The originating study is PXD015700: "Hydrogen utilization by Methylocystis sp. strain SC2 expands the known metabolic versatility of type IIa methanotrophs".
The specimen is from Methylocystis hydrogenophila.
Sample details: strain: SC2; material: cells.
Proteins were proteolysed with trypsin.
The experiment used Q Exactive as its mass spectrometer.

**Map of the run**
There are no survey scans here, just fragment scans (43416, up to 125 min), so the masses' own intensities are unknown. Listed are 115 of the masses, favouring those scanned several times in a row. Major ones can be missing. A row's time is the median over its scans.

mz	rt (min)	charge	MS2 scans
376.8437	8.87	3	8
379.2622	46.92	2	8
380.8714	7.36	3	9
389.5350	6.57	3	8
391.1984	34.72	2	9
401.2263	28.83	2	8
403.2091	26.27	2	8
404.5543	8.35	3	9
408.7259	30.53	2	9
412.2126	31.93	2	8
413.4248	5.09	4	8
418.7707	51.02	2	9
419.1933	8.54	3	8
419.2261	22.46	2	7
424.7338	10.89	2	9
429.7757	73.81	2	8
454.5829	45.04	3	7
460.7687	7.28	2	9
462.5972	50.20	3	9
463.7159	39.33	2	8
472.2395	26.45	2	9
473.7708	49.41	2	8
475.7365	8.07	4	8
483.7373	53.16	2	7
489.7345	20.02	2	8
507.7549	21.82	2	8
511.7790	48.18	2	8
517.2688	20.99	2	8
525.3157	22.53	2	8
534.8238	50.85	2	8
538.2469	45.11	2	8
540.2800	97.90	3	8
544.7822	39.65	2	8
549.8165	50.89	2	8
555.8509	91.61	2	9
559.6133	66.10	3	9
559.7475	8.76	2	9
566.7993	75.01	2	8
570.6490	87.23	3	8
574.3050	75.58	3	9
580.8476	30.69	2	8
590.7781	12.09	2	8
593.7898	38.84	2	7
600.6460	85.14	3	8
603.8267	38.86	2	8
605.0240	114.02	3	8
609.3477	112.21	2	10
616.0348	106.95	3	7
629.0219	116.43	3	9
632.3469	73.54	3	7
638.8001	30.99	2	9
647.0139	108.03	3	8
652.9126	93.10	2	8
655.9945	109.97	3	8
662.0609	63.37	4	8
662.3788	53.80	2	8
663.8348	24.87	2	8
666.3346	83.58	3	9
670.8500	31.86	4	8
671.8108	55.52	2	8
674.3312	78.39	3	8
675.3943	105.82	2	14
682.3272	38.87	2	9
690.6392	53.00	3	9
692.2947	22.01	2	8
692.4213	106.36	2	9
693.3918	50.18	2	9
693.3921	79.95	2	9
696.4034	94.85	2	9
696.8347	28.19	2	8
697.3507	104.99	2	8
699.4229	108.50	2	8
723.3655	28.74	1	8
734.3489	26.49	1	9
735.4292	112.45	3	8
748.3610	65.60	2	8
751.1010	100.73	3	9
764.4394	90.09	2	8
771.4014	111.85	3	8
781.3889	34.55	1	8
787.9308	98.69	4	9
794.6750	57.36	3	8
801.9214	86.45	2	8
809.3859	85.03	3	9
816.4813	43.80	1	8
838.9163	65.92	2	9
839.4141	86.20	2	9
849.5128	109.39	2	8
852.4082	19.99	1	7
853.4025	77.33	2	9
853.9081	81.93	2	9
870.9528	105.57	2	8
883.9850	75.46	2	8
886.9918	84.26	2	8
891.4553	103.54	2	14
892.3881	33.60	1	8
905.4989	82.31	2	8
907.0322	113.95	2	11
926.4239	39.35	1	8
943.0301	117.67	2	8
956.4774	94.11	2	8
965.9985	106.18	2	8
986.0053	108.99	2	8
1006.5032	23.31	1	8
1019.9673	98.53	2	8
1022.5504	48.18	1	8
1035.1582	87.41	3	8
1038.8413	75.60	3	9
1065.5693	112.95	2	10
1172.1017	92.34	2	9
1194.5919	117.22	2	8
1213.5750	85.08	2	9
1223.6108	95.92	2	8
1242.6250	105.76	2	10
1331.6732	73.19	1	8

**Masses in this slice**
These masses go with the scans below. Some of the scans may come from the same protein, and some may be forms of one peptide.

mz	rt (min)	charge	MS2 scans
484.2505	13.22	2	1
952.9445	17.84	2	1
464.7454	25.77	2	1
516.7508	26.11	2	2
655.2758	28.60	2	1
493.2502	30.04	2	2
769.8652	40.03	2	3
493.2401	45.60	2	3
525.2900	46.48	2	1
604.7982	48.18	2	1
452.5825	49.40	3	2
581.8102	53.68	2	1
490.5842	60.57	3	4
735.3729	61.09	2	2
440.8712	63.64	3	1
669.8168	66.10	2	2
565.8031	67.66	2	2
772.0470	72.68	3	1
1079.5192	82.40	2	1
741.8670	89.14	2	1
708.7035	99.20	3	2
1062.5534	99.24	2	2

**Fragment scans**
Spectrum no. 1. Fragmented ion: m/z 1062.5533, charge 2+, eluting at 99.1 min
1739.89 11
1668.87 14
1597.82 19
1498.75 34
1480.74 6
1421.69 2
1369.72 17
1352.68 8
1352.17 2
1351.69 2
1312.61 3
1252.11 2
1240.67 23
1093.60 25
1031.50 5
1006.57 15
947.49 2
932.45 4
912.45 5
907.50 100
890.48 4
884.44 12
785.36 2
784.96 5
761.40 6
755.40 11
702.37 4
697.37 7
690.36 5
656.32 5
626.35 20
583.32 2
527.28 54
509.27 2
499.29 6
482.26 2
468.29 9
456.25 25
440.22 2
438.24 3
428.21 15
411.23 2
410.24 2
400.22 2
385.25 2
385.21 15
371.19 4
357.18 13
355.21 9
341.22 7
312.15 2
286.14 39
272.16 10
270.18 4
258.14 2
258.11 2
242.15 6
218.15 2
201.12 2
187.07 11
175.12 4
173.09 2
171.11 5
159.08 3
Peak annotations:
- y2, 218.15
- y3, 355.21
- y4, 468.29
- y5, 583.32
- y6, 697.37
- y8, 907.50
- y9, 1006.57
- y10, 1093.60
- y11, 1240.67
- y12, 1369.72
- y13, 1498.75
- y14, 1597.82
- y15, 1668.87
- y16, 1739.89
- b2, 187.07
- b3, 286.14
- b4, 385.21
- b5, 456.25
- b6, 527.28
- b7, 626.35
- b8, 755.40
- b9, 884.44
- b10, 1031.50
- y2-NH3, 201.12
- y8-NH3, 890.48
- y12-H2O, 1351.69
- y12-NH3, 1352.68
- y13-H2O, 1480.74
- b5-H2O, 438.24
- b6-H2O, 509.27
- a2, 159.08
- a3, 258.14
- a6, 499.29
- AV internal, 171.11
- VAA internal, 242.15
- AVV internal, 270.18
- AVVA internal, 341.22
- AAVE internal, 371.19
- PIND internal, 440.22
- PINDLH internal, 690.36
Best hit: DAVVAAVEEFSVPINDLHAK (confidence 0.99)
Source protein: Adenosine 5'-phosphosulfate reductase (cysH, A0A3G8M4T3, Methylocystis rosea)

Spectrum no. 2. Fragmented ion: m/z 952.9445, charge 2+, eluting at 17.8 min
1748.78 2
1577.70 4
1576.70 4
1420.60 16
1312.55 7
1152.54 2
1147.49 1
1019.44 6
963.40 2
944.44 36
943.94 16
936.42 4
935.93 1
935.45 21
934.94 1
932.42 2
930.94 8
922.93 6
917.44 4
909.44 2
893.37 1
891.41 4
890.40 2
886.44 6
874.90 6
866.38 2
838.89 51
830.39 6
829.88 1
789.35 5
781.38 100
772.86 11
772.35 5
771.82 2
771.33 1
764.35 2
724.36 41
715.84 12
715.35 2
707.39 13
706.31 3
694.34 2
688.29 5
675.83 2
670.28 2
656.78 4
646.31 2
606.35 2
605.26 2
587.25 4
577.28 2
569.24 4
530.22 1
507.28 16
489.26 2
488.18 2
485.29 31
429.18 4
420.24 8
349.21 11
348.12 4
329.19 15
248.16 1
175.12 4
Peak annotations: nothing assigned
Best hit: unidentified

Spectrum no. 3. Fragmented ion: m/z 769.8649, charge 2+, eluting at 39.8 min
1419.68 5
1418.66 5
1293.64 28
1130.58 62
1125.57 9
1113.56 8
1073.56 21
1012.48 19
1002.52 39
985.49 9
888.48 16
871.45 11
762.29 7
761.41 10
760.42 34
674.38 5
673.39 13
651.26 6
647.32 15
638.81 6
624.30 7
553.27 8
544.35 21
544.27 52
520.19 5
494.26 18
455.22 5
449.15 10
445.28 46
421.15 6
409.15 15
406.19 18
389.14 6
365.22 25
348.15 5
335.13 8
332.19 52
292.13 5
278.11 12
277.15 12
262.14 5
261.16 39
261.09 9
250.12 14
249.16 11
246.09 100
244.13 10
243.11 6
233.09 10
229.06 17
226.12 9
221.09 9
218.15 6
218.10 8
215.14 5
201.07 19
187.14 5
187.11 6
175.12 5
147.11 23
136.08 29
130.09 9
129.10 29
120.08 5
Peak annotations: nothing assigned
Best hit: unknown

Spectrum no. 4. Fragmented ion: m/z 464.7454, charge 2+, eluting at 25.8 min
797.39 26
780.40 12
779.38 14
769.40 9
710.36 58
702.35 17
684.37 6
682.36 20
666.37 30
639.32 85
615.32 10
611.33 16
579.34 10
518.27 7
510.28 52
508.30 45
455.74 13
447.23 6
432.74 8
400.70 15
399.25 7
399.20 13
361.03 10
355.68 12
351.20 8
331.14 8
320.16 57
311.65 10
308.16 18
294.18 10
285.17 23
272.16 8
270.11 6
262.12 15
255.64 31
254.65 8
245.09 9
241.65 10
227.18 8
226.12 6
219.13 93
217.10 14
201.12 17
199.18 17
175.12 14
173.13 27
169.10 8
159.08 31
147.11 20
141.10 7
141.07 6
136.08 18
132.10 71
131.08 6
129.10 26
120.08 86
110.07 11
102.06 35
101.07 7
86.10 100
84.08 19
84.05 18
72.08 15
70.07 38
Peak annotations:
- y1, 132.10
- y2, 219.13
- b3, 285.17
- b5, 510.28
- b5++, 255.64
- b6, 639.32
- b6++, 320.16
- b7, 710.36
- b7++, 355.68
- b8, 797.39
- b8++, 399.20
- y2-H2O, 201.12
- y3-H2O, 272.16
- b6-NH3++, 311.65
- b8-H2O, 779.38
- a6, 611.33
- a7, 682.36
- a8, 769.40
- precursor-H2O++, 455.74
- AS-CO internal, 131.08
- AS-H2O internal, 141.07
- AP-CO internal, 141.10
- AS internal, 159.08
- AP internal, 169.10
- PQ internal, 226.12
- imm. P, 70.07
- imm. E-H2O, 84.05
- imm. L/I, 86.10
- imm. Q, 101.07
- imm. E, 102.06
Best hit: RGAPQEASL (confidence 0.98)
Source protein: Adenosine 5'-phosphosulfate reductase (cysH, A0A3G8M4T3, Methylocystis rosea)

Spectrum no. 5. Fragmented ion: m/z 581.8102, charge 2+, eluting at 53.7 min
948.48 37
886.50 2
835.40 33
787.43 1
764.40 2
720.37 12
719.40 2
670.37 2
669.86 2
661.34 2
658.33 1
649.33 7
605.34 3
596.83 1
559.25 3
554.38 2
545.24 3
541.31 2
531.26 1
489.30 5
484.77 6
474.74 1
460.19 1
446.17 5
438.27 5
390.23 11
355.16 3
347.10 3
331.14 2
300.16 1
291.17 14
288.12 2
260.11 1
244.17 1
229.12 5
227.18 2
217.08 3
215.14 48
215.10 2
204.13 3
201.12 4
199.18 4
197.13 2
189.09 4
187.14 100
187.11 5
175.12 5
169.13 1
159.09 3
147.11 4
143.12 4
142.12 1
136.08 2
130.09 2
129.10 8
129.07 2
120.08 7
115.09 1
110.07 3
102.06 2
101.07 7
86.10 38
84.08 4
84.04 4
Peak annotations: nothing assigned
Best hit: none found

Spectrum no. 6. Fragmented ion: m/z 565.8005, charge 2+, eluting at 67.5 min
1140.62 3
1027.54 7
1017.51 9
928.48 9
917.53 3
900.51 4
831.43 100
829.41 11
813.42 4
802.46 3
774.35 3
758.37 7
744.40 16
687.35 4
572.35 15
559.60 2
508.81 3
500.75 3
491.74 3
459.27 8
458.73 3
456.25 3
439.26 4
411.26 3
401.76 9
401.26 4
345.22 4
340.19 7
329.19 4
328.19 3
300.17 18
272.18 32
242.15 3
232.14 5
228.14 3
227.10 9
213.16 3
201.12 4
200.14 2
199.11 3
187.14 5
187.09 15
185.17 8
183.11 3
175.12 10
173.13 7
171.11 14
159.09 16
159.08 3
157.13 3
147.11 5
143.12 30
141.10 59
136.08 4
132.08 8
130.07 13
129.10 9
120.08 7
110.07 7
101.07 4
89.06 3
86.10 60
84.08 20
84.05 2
Peak annotations:
- y1, 175.12
- y2, 232.14
- y3, 345.22
- y4, 459.27
- y5, 572.35
- y7, 744.40
- y8, 831.43
- y9, 1017.51
- b2, 300.17
- y8-H2O, 813.42
- y9-NH3++, 500.75
- a2, 272.18
- LG-CO internal, 143.12
- LG internal, 171.11
- LN-CO internal, 200.14
- LN internal, 228.14
- DLNL internal, 456.25
- imm. L/I, 86.10
- imm. W, 159.09
Best hit: LWSGDLNLGR (confidence 0.99)
Source protein: Uncharacterized protein (EHO51_00715, A0A3G8M172, Methylocystis rosea)

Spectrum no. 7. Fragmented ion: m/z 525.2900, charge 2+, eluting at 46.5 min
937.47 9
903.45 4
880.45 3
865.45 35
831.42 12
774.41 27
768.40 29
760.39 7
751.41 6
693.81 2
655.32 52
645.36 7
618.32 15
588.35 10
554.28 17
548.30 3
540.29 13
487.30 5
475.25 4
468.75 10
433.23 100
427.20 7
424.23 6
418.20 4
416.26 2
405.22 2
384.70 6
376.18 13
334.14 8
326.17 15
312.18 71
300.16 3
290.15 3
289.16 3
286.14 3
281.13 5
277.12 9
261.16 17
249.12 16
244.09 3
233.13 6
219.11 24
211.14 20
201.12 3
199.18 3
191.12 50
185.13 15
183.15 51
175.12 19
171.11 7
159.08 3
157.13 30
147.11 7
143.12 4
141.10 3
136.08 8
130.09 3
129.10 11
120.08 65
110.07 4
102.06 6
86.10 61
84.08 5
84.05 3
Peak annotations:
- y1, 175.12
- y2, 312.18
- y3, 427.20
- y4, 540.29
- y5, 655.32
- y6, 768.40
- y6++, 384.70
- y7, 865.45
- y7++, 433.23
- y8++, 468.75
- b2, 185.13
- y7-H2O++, 424.23
- a2, 157.13
- PL-CO internal, 183.15
- PL internal, 211.14
- PLD internal, 326.17
- PLDLD internal, 554.28
- imm. L/I, 86.10
- imm. H, 110.07
Best hit: LAPLDLDHR (confidence 0.99)
Source protein: Adenosine 5'-phosphosulfate reductase (cysH, A0A3G8M4T3, Methylocystis rosea)
Looks chimeric with: LGEYTAAGLR [z=2] - b2 171.11, b3 300.16, y4 416.26, y5 487.30, y6 588.35, y7 751.41, y8 880.45, y9 937.47

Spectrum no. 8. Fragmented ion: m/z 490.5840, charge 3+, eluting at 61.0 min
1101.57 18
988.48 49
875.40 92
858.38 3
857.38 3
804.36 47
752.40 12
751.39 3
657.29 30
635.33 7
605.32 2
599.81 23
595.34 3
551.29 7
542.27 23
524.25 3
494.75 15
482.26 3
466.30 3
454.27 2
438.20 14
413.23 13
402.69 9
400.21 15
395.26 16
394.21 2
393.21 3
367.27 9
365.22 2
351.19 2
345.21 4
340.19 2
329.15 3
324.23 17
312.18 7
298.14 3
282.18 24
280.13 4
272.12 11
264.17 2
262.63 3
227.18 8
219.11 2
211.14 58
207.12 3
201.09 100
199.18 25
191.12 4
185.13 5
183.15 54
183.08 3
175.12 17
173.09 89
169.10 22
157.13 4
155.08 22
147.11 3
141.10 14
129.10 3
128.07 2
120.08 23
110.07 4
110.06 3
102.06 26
Peak annotations:
- y1, 175.12
- y2, 312.18
- y3, 413.23
- y3++, 207.12
- y4, 542.27
- y5, 657.29
- y5++, 329.15
- y6, 804.36
- y6++, 402.69
- y7, 875.40
- y7++, 438.20
- y8, 988.48
- y8++, 494.75
- y9, 1101.57
- y9++, 551.29
- y10++, 599.81
- y10+++, 400.21
- y11++, 635.33
- b2, 201.09
- b3, 272.12
- b5, 482.26
- b6, 595.34
- y4-H2O++, 262.63
- y7-H2O, 857.38
- b2-H2O, 183.08
- a2, 173.09
- a5, 454.27
- AP-CO internal, 141.10
- IA-CO internal, 157.13
- AP internal, 169.10
- PL-CO internal, 183.15
- IA internal, 185.13
- AF-CO internal, 191.12
- LI-CO internal, 199.18
- PL internal, 211.14
- AF internal, 219.11
- LI internal, 227.18
- EAP-H2O internal, 280.13
- APL internal, 282.18
- EAP internal, 298.14
- PLI internal, 324.23
- APLI internal, 395.26
- imm. E, 102.06
- imm. H, 110.07
- imm. F, 120.08
- y7-H2O 13C, 858.38
Best hit: AEAPLIAFDETHR (confidence 0.99)
Source protein: Adenosine 5'-phosphosulfate reductase (cysH, A0A3G8M4T3, Methylocystis rosea)

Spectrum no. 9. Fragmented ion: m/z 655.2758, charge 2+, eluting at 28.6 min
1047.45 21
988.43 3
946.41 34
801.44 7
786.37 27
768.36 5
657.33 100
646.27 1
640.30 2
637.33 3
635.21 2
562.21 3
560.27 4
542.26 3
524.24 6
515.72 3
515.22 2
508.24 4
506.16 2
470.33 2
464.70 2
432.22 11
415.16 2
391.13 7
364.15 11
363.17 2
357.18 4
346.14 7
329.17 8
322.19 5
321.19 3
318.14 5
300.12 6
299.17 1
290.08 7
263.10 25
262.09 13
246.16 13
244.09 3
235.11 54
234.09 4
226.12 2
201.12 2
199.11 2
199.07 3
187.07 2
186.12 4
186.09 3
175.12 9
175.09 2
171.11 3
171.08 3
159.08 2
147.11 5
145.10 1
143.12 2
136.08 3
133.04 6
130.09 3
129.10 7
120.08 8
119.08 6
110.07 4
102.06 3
Peak annotations:
- y1, 175.12
- y2, 246.16
- y4, 432.22
- y5, 560.27
- y6, 657.33
- y6++, 329.17
- y7, 786.37
- y8, 946.41
- y9, 1047.45
- b2, 263.10
- b3, 364.15
- y6-NH3, 640.30
- y7-H2O, 768.36
- y8-H2O++, 464.70
- y9-H2O++, 515.22
- y9-NH3++, 515.72
- b3-H2O, 346.14
- b5-H2O, 635.21
- a2, 235.11
- precursor-H2O++, 646.27
- GE-CO internal, 159.08
- QG internal, 186.09
- GE internal, 187.07
- PQ internal, 226.12
- TC[+57.0215]-CO internal, 234.09
- TC[+57.0215] internal, 262.09
- C[+57.0215]E internal, 290.08
- TC[+57.0215]E internal, 391.13
- imm. E, 102.06
- imm. F, 120.08
- imm. C(cam), 133.04
Best hit: DFTC[+57.0215]EPQGEAR (confidence 0.99)
Source protein: Uncharacterized protein (EHO51_00715, A0A3G8M172, Methylocystis rosea)

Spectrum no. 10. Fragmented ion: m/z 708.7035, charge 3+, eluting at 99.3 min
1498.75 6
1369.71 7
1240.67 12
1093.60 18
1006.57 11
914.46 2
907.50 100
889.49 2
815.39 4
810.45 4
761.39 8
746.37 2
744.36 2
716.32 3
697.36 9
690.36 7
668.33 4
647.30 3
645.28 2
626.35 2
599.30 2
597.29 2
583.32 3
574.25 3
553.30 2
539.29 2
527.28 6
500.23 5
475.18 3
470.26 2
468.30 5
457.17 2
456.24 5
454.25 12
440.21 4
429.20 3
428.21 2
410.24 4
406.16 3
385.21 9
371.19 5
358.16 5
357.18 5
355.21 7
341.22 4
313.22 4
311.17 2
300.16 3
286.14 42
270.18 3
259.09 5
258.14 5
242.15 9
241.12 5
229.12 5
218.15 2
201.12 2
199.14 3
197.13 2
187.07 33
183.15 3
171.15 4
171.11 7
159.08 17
The same neutral mass as scan 1, in a different charge state and at about the same time. Shared peaks include scan 1's y5, y6, y8, y9, y10, y11, y12 and y13.
Peak annotations:
- y2, 218.15
- y3, 355.21
- y4, 468.30
- y5, 583.32
- y6, 697.36
- y7, 810.45
- y8, 907.50
- y8++, 454.25
- y9, 1006.57
- y10, 1093.60
- y11, 1240.67
- y12, 1369.71
- y13, 1498.75
- b2, 187.07
- b3, 286.14
- b4, 385.21
- b5, 456.24
- b6, 527.28
- b7, 626.35
- y2-NH3, 201.12
- y8-H2O, 889.49
- a2, 159.08
- a3, 258.14
- AV internal, 171.11
- VV-CO internal, 171.15
- VP internal, 197.13
- VV internal, 199.14
- VE internal, 229.12
- VAA internal, 242.15
- EE internal, 259.09
- AVV internal, 270.18
- AVE internal, 300.16
- AVVA internal, 341.22
- VEE internal, 358.16
- AAVE internal, 371.19
- EEF internal, 406.16
- AVEE internal, 429.20
- PIND internal, 440.21
- PINDL internal, 553.30
- PINDLH internal, 690.36
Best hit: DAVVAAVEEFSVPINDLHAK (confidence 0.99)
Source protein: Adenosine 5'-phosphosulfate reductase (cysH, A0A3G8M4T3, Methylocystis rosea)

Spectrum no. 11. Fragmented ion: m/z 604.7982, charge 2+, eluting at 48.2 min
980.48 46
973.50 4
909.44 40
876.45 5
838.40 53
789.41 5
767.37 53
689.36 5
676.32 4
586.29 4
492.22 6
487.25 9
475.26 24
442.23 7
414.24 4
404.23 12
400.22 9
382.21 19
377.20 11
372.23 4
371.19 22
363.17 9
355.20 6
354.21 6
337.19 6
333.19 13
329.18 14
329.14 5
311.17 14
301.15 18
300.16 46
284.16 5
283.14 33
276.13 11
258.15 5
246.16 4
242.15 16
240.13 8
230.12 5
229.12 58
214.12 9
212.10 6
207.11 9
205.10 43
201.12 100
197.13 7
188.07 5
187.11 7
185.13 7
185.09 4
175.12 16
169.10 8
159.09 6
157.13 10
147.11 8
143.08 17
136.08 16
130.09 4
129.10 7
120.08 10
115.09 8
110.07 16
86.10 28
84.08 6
Peak annotations:
- y1, 175.12
- y2, 246.16
- y3, 333.19
- y4, 404.23
- y5, 475.26
- y7, 767.37
- y8, 838.40
- y9, 909.44
- y10, 980.48
- b2, 229.12
- b3, 300.16
- b4, 371.19
- b5, 442.23
- y6-H2O, 586.29
- a2, 201.12
- AA-CO internal, 115.09
- AA internal, 143.08
- IA-CO internal, 157.13
- IA internal, 185.13
- AAA internal, 214.12
- AASA internal, 301.15
- imm. L/I, 86.10
- imm. Y, 136.08
Best hit: DIAAAYEAASAR (confidence 0.99)
Source protein: Uncharacterized protein (EHO51_00715, A0A3G8M172, Methylocystis rosea)

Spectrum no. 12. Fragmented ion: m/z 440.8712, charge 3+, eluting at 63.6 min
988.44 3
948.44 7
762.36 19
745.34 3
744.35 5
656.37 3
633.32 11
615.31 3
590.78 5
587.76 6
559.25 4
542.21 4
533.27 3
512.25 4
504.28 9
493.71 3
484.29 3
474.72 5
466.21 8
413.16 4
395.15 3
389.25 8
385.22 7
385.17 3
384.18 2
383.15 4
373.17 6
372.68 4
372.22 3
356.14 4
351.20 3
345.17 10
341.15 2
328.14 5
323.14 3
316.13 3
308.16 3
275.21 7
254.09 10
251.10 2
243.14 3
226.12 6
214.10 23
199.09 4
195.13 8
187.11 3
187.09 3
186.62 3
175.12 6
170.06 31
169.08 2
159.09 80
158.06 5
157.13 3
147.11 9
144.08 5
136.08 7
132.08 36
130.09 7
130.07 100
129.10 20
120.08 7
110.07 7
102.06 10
Peak annotations:
- y1, 147.11
- y2, 275.21
- y3, 389.25
- y3++, 195.13
- y4, 504.28
- y5, 633.32
- y6, 762.36
- y7, 948.44
- y7++, 474.72
- b2, 373.17
- b3, 559.25
- y1-H2O, 129.10
- y1-NH3, 130.09
- y3-NH3, 372.22
- y3-NH3++, 186.62
- y5-H2O, 615.31
- y5-H2O++, 308.16
- y6-H2O, 744.35
- y6-NH3, 745.34
- y6-H2O++, 372.68
- y7-NH3++, 466.21
- a2, 345.17
- imm. E, 102.06
- imm. W, 159.09
Best hit: WWWEEDNKK (confidence 0.99)
Source protein: Adenosine 5'-phosphosulfate reductase (cysH, A0A3G8M4T3, Methylocystis rosea)

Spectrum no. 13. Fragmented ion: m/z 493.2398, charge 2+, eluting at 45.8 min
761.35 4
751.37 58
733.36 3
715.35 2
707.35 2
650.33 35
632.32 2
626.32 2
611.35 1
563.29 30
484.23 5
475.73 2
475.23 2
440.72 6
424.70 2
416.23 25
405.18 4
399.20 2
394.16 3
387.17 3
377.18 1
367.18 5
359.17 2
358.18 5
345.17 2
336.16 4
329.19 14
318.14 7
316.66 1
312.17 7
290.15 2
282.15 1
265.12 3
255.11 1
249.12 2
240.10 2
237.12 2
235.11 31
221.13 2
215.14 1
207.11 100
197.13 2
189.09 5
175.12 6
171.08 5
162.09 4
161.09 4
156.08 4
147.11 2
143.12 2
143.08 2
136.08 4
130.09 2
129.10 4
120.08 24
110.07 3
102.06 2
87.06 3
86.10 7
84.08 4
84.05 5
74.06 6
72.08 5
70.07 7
Peak annotations:
- y1, 175.12
- y3, 329.19
- y4, 416.23
- y5, 563.29
- y5++, 282.15
- y6, 650.33
- y7, 751.37
- b2, 235.11
- b3, 336.16
- y3-NH3, 312.17
- y4-NH3, 399.20
- y6-H2O, 632.32
- y6-H2O++, 316.66
- y7-H2O, 733.36
- y7-H2O++, 367.18
- y8-H2O++, 440.72
- b3-H2O, 318.14
- b4-H2O, 405.18
- a2, 207.11
- precursor-H2O++, 484.23
- TS-CO internal, 161.09
- TS-H2O internal, 171.08
- TS internal, 189.09
- FT-CO internal, 221.13
- FT internal, 249.12
- imm. P, 70.07
- imm. T, 74.06
- imm. F, 120.08
Best hit: SFTSFSPGR (confidence 0.99)
Source protein: Host attachment protein (EHO51_13310, A0A3G8M957, Methylocystis rosea)

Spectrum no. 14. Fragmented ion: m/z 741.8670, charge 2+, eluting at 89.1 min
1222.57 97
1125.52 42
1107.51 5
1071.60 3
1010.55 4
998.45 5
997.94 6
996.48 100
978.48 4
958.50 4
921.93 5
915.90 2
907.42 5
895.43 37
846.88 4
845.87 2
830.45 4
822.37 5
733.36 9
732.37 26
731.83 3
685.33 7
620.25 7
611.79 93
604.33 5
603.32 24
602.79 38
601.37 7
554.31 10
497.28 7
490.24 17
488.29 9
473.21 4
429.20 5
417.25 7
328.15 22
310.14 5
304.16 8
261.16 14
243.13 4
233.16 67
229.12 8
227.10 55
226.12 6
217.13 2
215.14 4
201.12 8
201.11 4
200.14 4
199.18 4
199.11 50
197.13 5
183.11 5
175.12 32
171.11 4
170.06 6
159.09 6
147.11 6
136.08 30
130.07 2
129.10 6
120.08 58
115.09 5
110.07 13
Peak annotations:
- y1, 175.12
- y2, 304.16
- y3, 490.24
- y5, 732.37
- y6, 895.43
- y7, 996.48
- y8, 1125.52
- y9, 1222.57
- y9++, 611.79
- y10++, 685.33
- b2, 261.16
- y7-H2O, 978.48
- y8-H2O, 1107.51
- y9-H2O++, 602.79
- a2, 233.16
- PE-CO internal, 199.11
- EL-CO internal, 215.14
- PE internal, 227.10
- EL internal, 243.13
- PET-H2O internal, 310.14
- PET internal, 328.15
- PETYE internal, 620.25
- imm. F, 120.08
- imm. Y, 136.08
- imm. W, 159.09
Best hit: LFPETYELWER (confidence 0.99)
Source protein: Adenosine 5'-phosphosulfate reductase (cysH, A0A3G8M4T3, Methylocystis rosea)

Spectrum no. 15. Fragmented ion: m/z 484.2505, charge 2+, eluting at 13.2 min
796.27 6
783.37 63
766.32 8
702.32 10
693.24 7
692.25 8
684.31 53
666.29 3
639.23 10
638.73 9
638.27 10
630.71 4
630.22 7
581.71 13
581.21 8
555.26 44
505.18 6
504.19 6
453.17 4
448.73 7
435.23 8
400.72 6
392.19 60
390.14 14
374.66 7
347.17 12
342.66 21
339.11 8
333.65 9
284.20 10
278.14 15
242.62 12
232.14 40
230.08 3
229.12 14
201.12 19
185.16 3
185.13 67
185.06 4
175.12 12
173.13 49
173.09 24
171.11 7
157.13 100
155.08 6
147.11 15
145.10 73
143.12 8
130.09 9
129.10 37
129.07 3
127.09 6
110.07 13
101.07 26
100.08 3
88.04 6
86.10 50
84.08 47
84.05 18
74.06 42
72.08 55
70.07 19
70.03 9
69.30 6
Peak annotations:
- y1, 175.12
- y2, 232.14
- y3, 347.17
- y4++, 242.62
- y5, 555.26
- y5++, 278.14
- y6, 684.31
- y6++, 342.66
- y7, 783.37
- y7++, 392.19
- y8++, 448.73
- b2, 185.13
- b3, 284.20
- y6-H2O, 666.29
- y6-H2O++, 333.65
- a2, 157.13
- VE-CO internal, 201.12
- VE internal, 229.12
- imm. V, 72.08
- imm. E-H2O, 84.05
- imm. L/I, 86.10
- imm. D, 88.04
- imm. H, 110.07
Best hit: AIVEAHDGR (confidence 0.99)
Source protein: histidine kinase (F7D13_07290, A0ABX6EGV8, Methylocystis rosea)

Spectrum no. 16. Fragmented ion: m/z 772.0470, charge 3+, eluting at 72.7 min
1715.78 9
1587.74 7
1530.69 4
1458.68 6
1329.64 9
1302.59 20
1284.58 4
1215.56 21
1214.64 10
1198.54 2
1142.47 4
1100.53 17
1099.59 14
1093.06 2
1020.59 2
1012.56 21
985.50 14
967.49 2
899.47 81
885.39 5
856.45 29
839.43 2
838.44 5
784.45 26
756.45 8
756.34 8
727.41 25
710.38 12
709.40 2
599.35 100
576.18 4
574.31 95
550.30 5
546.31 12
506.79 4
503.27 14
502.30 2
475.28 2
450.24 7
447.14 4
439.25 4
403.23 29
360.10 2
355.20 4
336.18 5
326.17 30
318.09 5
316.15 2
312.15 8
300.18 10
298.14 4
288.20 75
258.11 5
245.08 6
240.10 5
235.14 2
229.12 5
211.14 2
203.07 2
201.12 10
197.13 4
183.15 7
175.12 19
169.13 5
Peak annotations:
- y1, 175.12
- y2, 288.20
- y3, 403.23
- y4, 502.30
- y5, 599.35
- y5++, 300.18
- y6, 727.41
- y7, 856.45
- y8, 985.50
- y9, 1100.53
- y10, 1215.56
- y11, 1302.59
- y13, 1530.69
- b4, 503.27
- b5, 574.31
- b6++, 336.18
- b7, 784.45
- b8, 899.47
- b8++, 450.24
- b9, 1012.56
- b9++, 506.79
- b10, 1099.59
- b10++, 550.30
- b11, 1214.64
- b12, 1329.64
- b13, 1458.68
- b14, 1587.74
- b15, 1715.78
- y6-H2O, 709.40
- y6-NH3, 710.38
- y6-H2O++, 355.20
- y7-H2O, 838.44
- y7-NH3, 839.43
- y8-H2O, 967.49
- y10-NH3, 1198.54
- y11-H2O, 1284.58
- a4, 475.28
- a5, 546.31
- a7, 756.45
- PV-CO internal, 169.13
- PI-CO internal, 183.15
- PV internal, 197.13
- LS internal, 201.12
- SD internal, 203.07
- PI internal, 211.14
- ID internal, 229.12
- EQ-H2O internal, 240.10
- DE internal, 245.08
- EQ internal, 258.11
- DLS-H2O internal, 298.14
- PVD internal, 312.15
- DLS internal, 316.15
- SDD internal, 318.09
- PID internal, 326.17
- DDE internal, 360.10
- SDDE internal, 447.14
Best hit: RQFAAPIDLSDDEEQPVDIR (confidence 0.99)
Source protein: Uncharacterized protein (EHO51_00715, A0A3G8M172, Methylocystis rosea)

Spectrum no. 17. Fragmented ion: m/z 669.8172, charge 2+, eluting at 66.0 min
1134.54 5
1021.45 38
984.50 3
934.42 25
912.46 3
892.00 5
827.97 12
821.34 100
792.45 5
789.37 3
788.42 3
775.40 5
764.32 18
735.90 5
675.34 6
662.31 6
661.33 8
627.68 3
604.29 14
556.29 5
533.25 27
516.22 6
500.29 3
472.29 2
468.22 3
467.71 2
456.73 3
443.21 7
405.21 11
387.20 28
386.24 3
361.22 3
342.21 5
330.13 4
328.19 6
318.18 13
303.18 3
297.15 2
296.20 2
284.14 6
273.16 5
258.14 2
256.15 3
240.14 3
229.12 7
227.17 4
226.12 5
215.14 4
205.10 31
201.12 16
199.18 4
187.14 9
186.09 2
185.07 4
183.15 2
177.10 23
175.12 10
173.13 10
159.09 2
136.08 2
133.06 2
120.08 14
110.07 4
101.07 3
Peak annotations:
- y1, 175.12
- y4, 533.25
- y5, 604.29
- y6, 764.32
- y7, 821.34
- y8, 934.42
- y8++, 467.71
- y9, 1021.45
- y10, 1134.54
- b2, 205.10
- b3, 318.18
- b4, 405.21
- y4-NH3, 516.22
- b4-H2O, 387.20
- b5-H2O, 500.29
- a2, 177.10
- LS-CO internal, 173.13
- LS internal, 201.12
- SIG-H2O internal, 240.14
- SIG internal, 258.14
- imm. F, 120.08
- y8++ 13C, 468.22
Best hit: GFLSIGC[+57.0215]APC[+57.0215]TR (confidence 0.99)
Source protein: Adenosine 5'-phosphosulfate reductase (cysH, A0A3G8M4T3, Methylocystis rosea)

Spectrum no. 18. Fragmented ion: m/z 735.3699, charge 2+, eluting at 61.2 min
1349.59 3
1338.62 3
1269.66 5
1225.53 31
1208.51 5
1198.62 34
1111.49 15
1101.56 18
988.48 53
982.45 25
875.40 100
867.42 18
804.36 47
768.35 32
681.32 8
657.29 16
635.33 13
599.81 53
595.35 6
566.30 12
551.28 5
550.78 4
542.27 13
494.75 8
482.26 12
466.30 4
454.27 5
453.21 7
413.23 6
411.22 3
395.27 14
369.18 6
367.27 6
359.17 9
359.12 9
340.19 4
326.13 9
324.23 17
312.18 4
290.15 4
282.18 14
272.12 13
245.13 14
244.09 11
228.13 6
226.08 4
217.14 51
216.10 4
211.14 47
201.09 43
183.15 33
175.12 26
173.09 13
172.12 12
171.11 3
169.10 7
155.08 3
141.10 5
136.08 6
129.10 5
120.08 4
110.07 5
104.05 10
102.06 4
The same neutral mass as scan 8, at another charge and at about the same time. Recurring here: scan 8's y6, y7, y8, y8++, y9, y9++, y10++ and y11++.
Peak annotations:
- y1, 175.12
- y2, 312.18
- y3, 413.23
- y4, 542.27
- y5, 657.29
- y6, 804.36
- y7, 875.40
- y8, 988.48
- y8++, 494.75
- y9, 1101.56
- y9++, 551.28
- y10, 1198.62
- y10++, 599.81
- y11, 1269.66
- y11++, 635.33
- b2, 201.09
- b3, 272.12
- b4, 369.18
- b5, 482.26
- b6, 595.35
- a2, 173.09
- a5, 454.27
- AP-CO internal, 141.10
- AP internal, 169.10
- PL-CO internal, 183.15
- PL internal, 211.14
- APL internal, 282.18
- PLI internal, 324.23
- APLI internal, 395.27
- EAPL internal, 411.22
- imm. E, 102.06
- imm. H, 110.07
- imm. F, 120.08
Best hit: AEAPLIAFDETHR (confidence 0.99)
Source protein: Adenosine 5'-phosphosulfate reductase (cysH, A0A3G8M4T3, Methylocystis rosea)

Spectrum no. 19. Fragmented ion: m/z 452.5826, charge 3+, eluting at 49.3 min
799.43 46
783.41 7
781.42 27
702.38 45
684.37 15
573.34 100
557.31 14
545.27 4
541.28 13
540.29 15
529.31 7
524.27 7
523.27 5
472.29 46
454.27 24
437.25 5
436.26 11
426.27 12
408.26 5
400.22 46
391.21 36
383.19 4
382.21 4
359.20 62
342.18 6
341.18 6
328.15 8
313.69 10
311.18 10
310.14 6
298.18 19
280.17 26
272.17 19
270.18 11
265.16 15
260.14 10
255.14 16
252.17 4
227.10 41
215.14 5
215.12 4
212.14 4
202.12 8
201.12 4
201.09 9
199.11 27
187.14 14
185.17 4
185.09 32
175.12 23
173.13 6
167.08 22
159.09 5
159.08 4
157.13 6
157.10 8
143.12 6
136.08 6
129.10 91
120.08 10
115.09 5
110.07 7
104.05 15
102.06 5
Peak annotations: nothing assigned
Best hit: no reliable match

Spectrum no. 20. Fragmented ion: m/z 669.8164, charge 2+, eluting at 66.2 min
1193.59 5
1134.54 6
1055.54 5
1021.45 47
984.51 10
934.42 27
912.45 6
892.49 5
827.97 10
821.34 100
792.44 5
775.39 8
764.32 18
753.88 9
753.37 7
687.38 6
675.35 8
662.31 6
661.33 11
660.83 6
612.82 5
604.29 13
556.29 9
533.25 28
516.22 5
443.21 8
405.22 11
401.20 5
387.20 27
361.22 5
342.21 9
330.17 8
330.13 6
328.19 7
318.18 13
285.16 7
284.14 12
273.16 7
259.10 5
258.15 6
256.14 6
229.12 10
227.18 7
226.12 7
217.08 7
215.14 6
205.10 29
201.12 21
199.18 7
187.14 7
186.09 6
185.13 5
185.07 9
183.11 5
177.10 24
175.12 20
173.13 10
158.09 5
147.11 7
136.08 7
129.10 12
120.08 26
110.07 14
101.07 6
The same precursor as scan 17 and at about the same time. The peaks in common include scan 17's y1, y4, y5, y6, y7, y8, y9 and y10.
Peak annotations:
- y1, 175.12
- y4, 533.25
- y5, 604.29
- y6, 764.32
- y7, 821.34
- y8, 934.42
- y9, 1021.45
- y10, 1134.54
- b2, 205.10
- b3, 318.18
- b4, 405.22
- y1-NH3, 158.09
- y4-NH3, 516.22
- b4-H2O, 387.20
- a2, 177.10
- LS-CO internal, 173.13
- LS-H2O internal, 183.11
- LS internal, 201.12
- SIG internal, 258.15
- imm. F, 120.08
Best hit: GFLSIGC[+57.0215]APC[+57.0215]TR (confidence 0.99)
Source protein: Adenosine 5'-phosphosulfate reductase (cysH, A0A3G8M4T3, Methylocystis rosea)

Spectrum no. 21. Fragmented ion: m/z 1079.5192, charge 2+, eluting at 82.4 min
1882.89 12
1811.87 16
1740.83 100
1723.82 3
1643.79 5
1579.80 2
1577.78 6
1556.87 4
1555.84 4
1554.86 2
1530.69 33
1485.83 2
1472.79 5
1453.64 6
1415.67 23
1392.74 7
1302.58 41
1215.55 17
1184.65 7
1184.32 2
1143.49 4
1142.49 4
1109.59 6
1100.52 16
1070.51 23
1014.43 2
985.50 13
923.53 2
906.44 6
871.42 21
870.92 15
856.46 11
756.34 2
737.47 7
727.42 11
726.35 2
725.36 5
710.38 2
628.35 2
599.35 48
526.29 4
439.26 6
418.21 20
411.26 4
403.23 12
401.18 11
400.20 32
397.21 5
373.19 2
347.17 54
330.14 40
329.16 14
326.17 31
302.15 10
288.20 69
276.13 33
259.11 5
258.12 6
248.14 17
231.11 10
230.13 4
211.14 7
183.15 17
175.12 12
Relative to scan 16, this peptide measures about 156.10 Da lighter. Shared peaks include that scan's y2, y3, y5, y6, y8, y9, y10 and y13. Shifted by that mass: scan 16's b4 to 347.17 (b3 here), b5 to 418.21 (b4 here), b7 to 628.35 (b6 here), b9 to 856.46 (b8 here), b13 to 1302.58 (b12 here).
Peak annotations:
- y1, 175.12
- y2, 288.20
- y3, 403.23
- y5, 599.35
- y6, 727.42
- y8, 985.50
- y9, 1100.52
- y10, 1215.55
- y12, 1415.67
- y13, 1530.69
- y14, 1643.79
- y15, 1740.83
- y15++, 870.92
- y16, 1811.87
- y16++, 906.44
- y17, 1882.89
- b2, 276.13
- b3, 347.17
- b4, 418.21
- b6, 628.35
- b8, 856.46
- b12, 1302.58
- y6-NH3, 710.38
- b2-H2O, 258.12
- b2-NH3, 259.11
- b3-H2O, 329.16
- b3-NH3, 330.14
- b4-H2O, 400.20
- b4-NH3, 401.18
- b7-H2O, 725.36
- b7-NH3, 726.35
- a2, 248.14
- precursor-H2O++, 1070.51
- PI-CO internal, 183.15
- PI internal, 211.14
- PID internal, 326.17
- APID internal, 397.21
- PIDL internal, 439.26
- PIDLS internal, 526.29
- y15++ 13C, 871.42
Best hit: QFAAPIDLSDDEEQPVDIR (confidence 0.99)
Source protein: Uncharacterized protein (EHO51_00715, A0A3G8M172, Methylocystis rosea)

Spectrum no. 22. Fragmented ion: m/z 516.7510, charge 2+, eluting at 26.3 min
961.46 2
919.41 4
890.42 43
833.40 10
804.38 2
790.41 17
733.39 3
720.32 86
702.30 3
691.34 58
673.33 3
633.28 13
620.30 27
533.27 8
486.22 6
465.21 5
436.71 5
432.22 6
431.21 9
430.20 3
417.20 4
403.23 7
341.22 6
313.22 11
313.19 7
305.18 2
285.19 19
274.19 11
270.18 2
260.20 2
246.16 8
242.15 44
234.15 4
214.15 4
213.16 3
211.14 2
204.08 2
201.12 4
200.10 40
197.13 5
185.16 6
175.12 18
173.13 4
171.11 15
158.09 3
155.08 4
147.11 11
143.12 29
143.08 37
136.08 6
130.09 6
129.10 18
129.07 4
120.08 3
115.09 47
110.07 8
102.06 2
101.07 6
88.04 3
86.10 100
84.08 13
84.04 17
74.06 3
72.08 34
Peak annotations:
- y1, 175.12
- y2, 274.19
- y3, 403.23
- y5, 633.28
- y6, 720.32
- y7, 833.40
- y7++, 417.20
- y8, 890.42
- y9, 961.46
- b2, 143.08
- b3, 200.10
- b4, 313.19
- y1-NH3, 158.09
- y6-H2O, 702.30
- y8-H2O++, 436.71
- a2, 115.09
- a4, 285.19
- GL-CO internal, 143.12
- GL internal, 171.11
- LS-CO internal, 173.13
- LS internal, 201.12
- imm. V, 72.08
- imm. E-H2O, 84.04
- imm. L/I, 86.10
- imm. D, 88.04
- imm. E, 102.06
Best hit: AAGLSDDEVR (confidence 0.99)
Source protein: Uncharacterized protein (EHO51_00715, A0A3G8M172, Methylocystis rosea)
Looks chimeric with: AGLVASTGEAR [z=2] - b2 129.07, b3 242.15, y2 246.16, b4 341.22, y4 432.22, y5 533.27, y6 620.30, y7 691.34, y8 790.41

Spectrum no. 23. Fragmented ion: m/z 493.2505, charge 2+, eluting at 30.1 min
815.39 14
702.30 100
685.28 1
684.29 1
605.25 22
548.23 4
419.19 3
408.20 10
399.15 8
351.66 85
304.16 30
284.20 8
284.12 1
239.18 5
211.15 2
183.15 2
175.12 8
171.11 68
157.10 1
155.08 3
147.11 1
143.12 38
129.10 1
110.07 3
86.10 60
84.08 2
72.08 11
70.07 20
Peak annotations:
- y1, 175.12
- y2, 304.16
- y3, 419.19
- y4, 548.23
- y5, 605.25
- y6, 702.30
- y6++, 351.66
- y7, 815.39
- y7++, 408.20
- b2, 171.11
- b3, 284.20
- y6-H2O, 684.29
- y6-NH3, 685.28
- a2, 143.12
- PG internal, 155.08
- LP-CO internal, 183.15
- LP internal, 211.15
- PGE internal, 284.12
- PGED internal, 399.15
- imm. P, 70.07
- imm. V, 72.08
- imm. L/I, 86.10
Best hit: AVLPGEDER (confidence 0.99)
Source protein: a variant or close relative of Adenosine 5'-phosphosulfate reductase (cysH, A0A3G8M4T3, Methylocystis rosea)

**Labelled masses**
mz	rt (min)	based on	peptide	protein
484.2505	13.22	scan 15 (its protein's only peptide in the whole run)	AIVEAHDGR	histidine kinase (A0ABX6EGV8) (rests on one peptide)
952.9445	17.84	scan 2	not assigned	-
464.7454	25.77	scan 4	RGAPQEASL	cysH
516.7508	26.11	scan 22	AAGLSDDEVR	Uncharacterized protein (A0A3G8M172)
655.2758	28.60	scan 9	DFTC[+57.0215]EPQGEAR	Uncharacterized protein (A0A3G8M172)
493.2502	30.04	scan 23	AVLPGEDER	a variant or close relative of cysH
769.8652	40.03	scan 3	not assigned	-
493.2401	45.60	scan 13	SFTSFSPGR	Host attachment protein (A0A3G8M957)
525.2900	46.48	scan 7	LAPLDLDHR	cysH
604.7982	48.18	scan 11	DIAAAYEAASAR	Uncharacterized protein (A0A3G8M172)
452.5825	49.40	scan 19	not assigned	-
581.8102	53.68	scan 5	not assigned	-
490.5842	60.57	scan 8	AEAPLIAFDETHR	cysH
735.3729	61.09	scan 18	AEAPLIAFDETHR	cysH
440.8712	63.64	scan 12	WWWEEDNKK	cysH
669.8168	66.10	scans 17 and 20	GFLSIGC[+57.0215]APC[+57.0215]TR	cysH
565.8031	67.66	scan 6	LWSGDLNLGR	Uncharacterized protein (A0A3G8M172)
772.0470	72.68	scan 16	RQFAAPIDLSDDEEQPVDIR	Uncharacterized protein (A0A3G8M172)
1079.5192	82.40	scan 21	QFAAPIDLSDDEEQPVDIR	Uncharacterized protein (A0A3G8M172)
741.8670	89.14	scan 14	LFPETYELWER	cysH
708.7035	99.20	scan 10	DAVVAAVEEFSVPINDLHAK	cysH
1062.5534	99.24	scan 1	DAVVAAVEEFSVPINDLHAK	cysH

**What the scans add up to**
- Scans 1, 4, 7, 8, 10, 12, 14, 17, 18, 20 and 23: 8 peptides of Adenosine 5'-phosphosulfate reductase (cysH, A0A3G8M4T3, Methylocystis rosea) or of its close relatives.
- Scans 6, 9, 11, 16, 21 and 22: 6 peptides of Uncharacterized protein (EHO51_00715, A0A3G8M172, Methylocystis rosea). These scans cover residues 33-42, 174-185, 428-438, 506-515 and 583-602 of its 735 residues.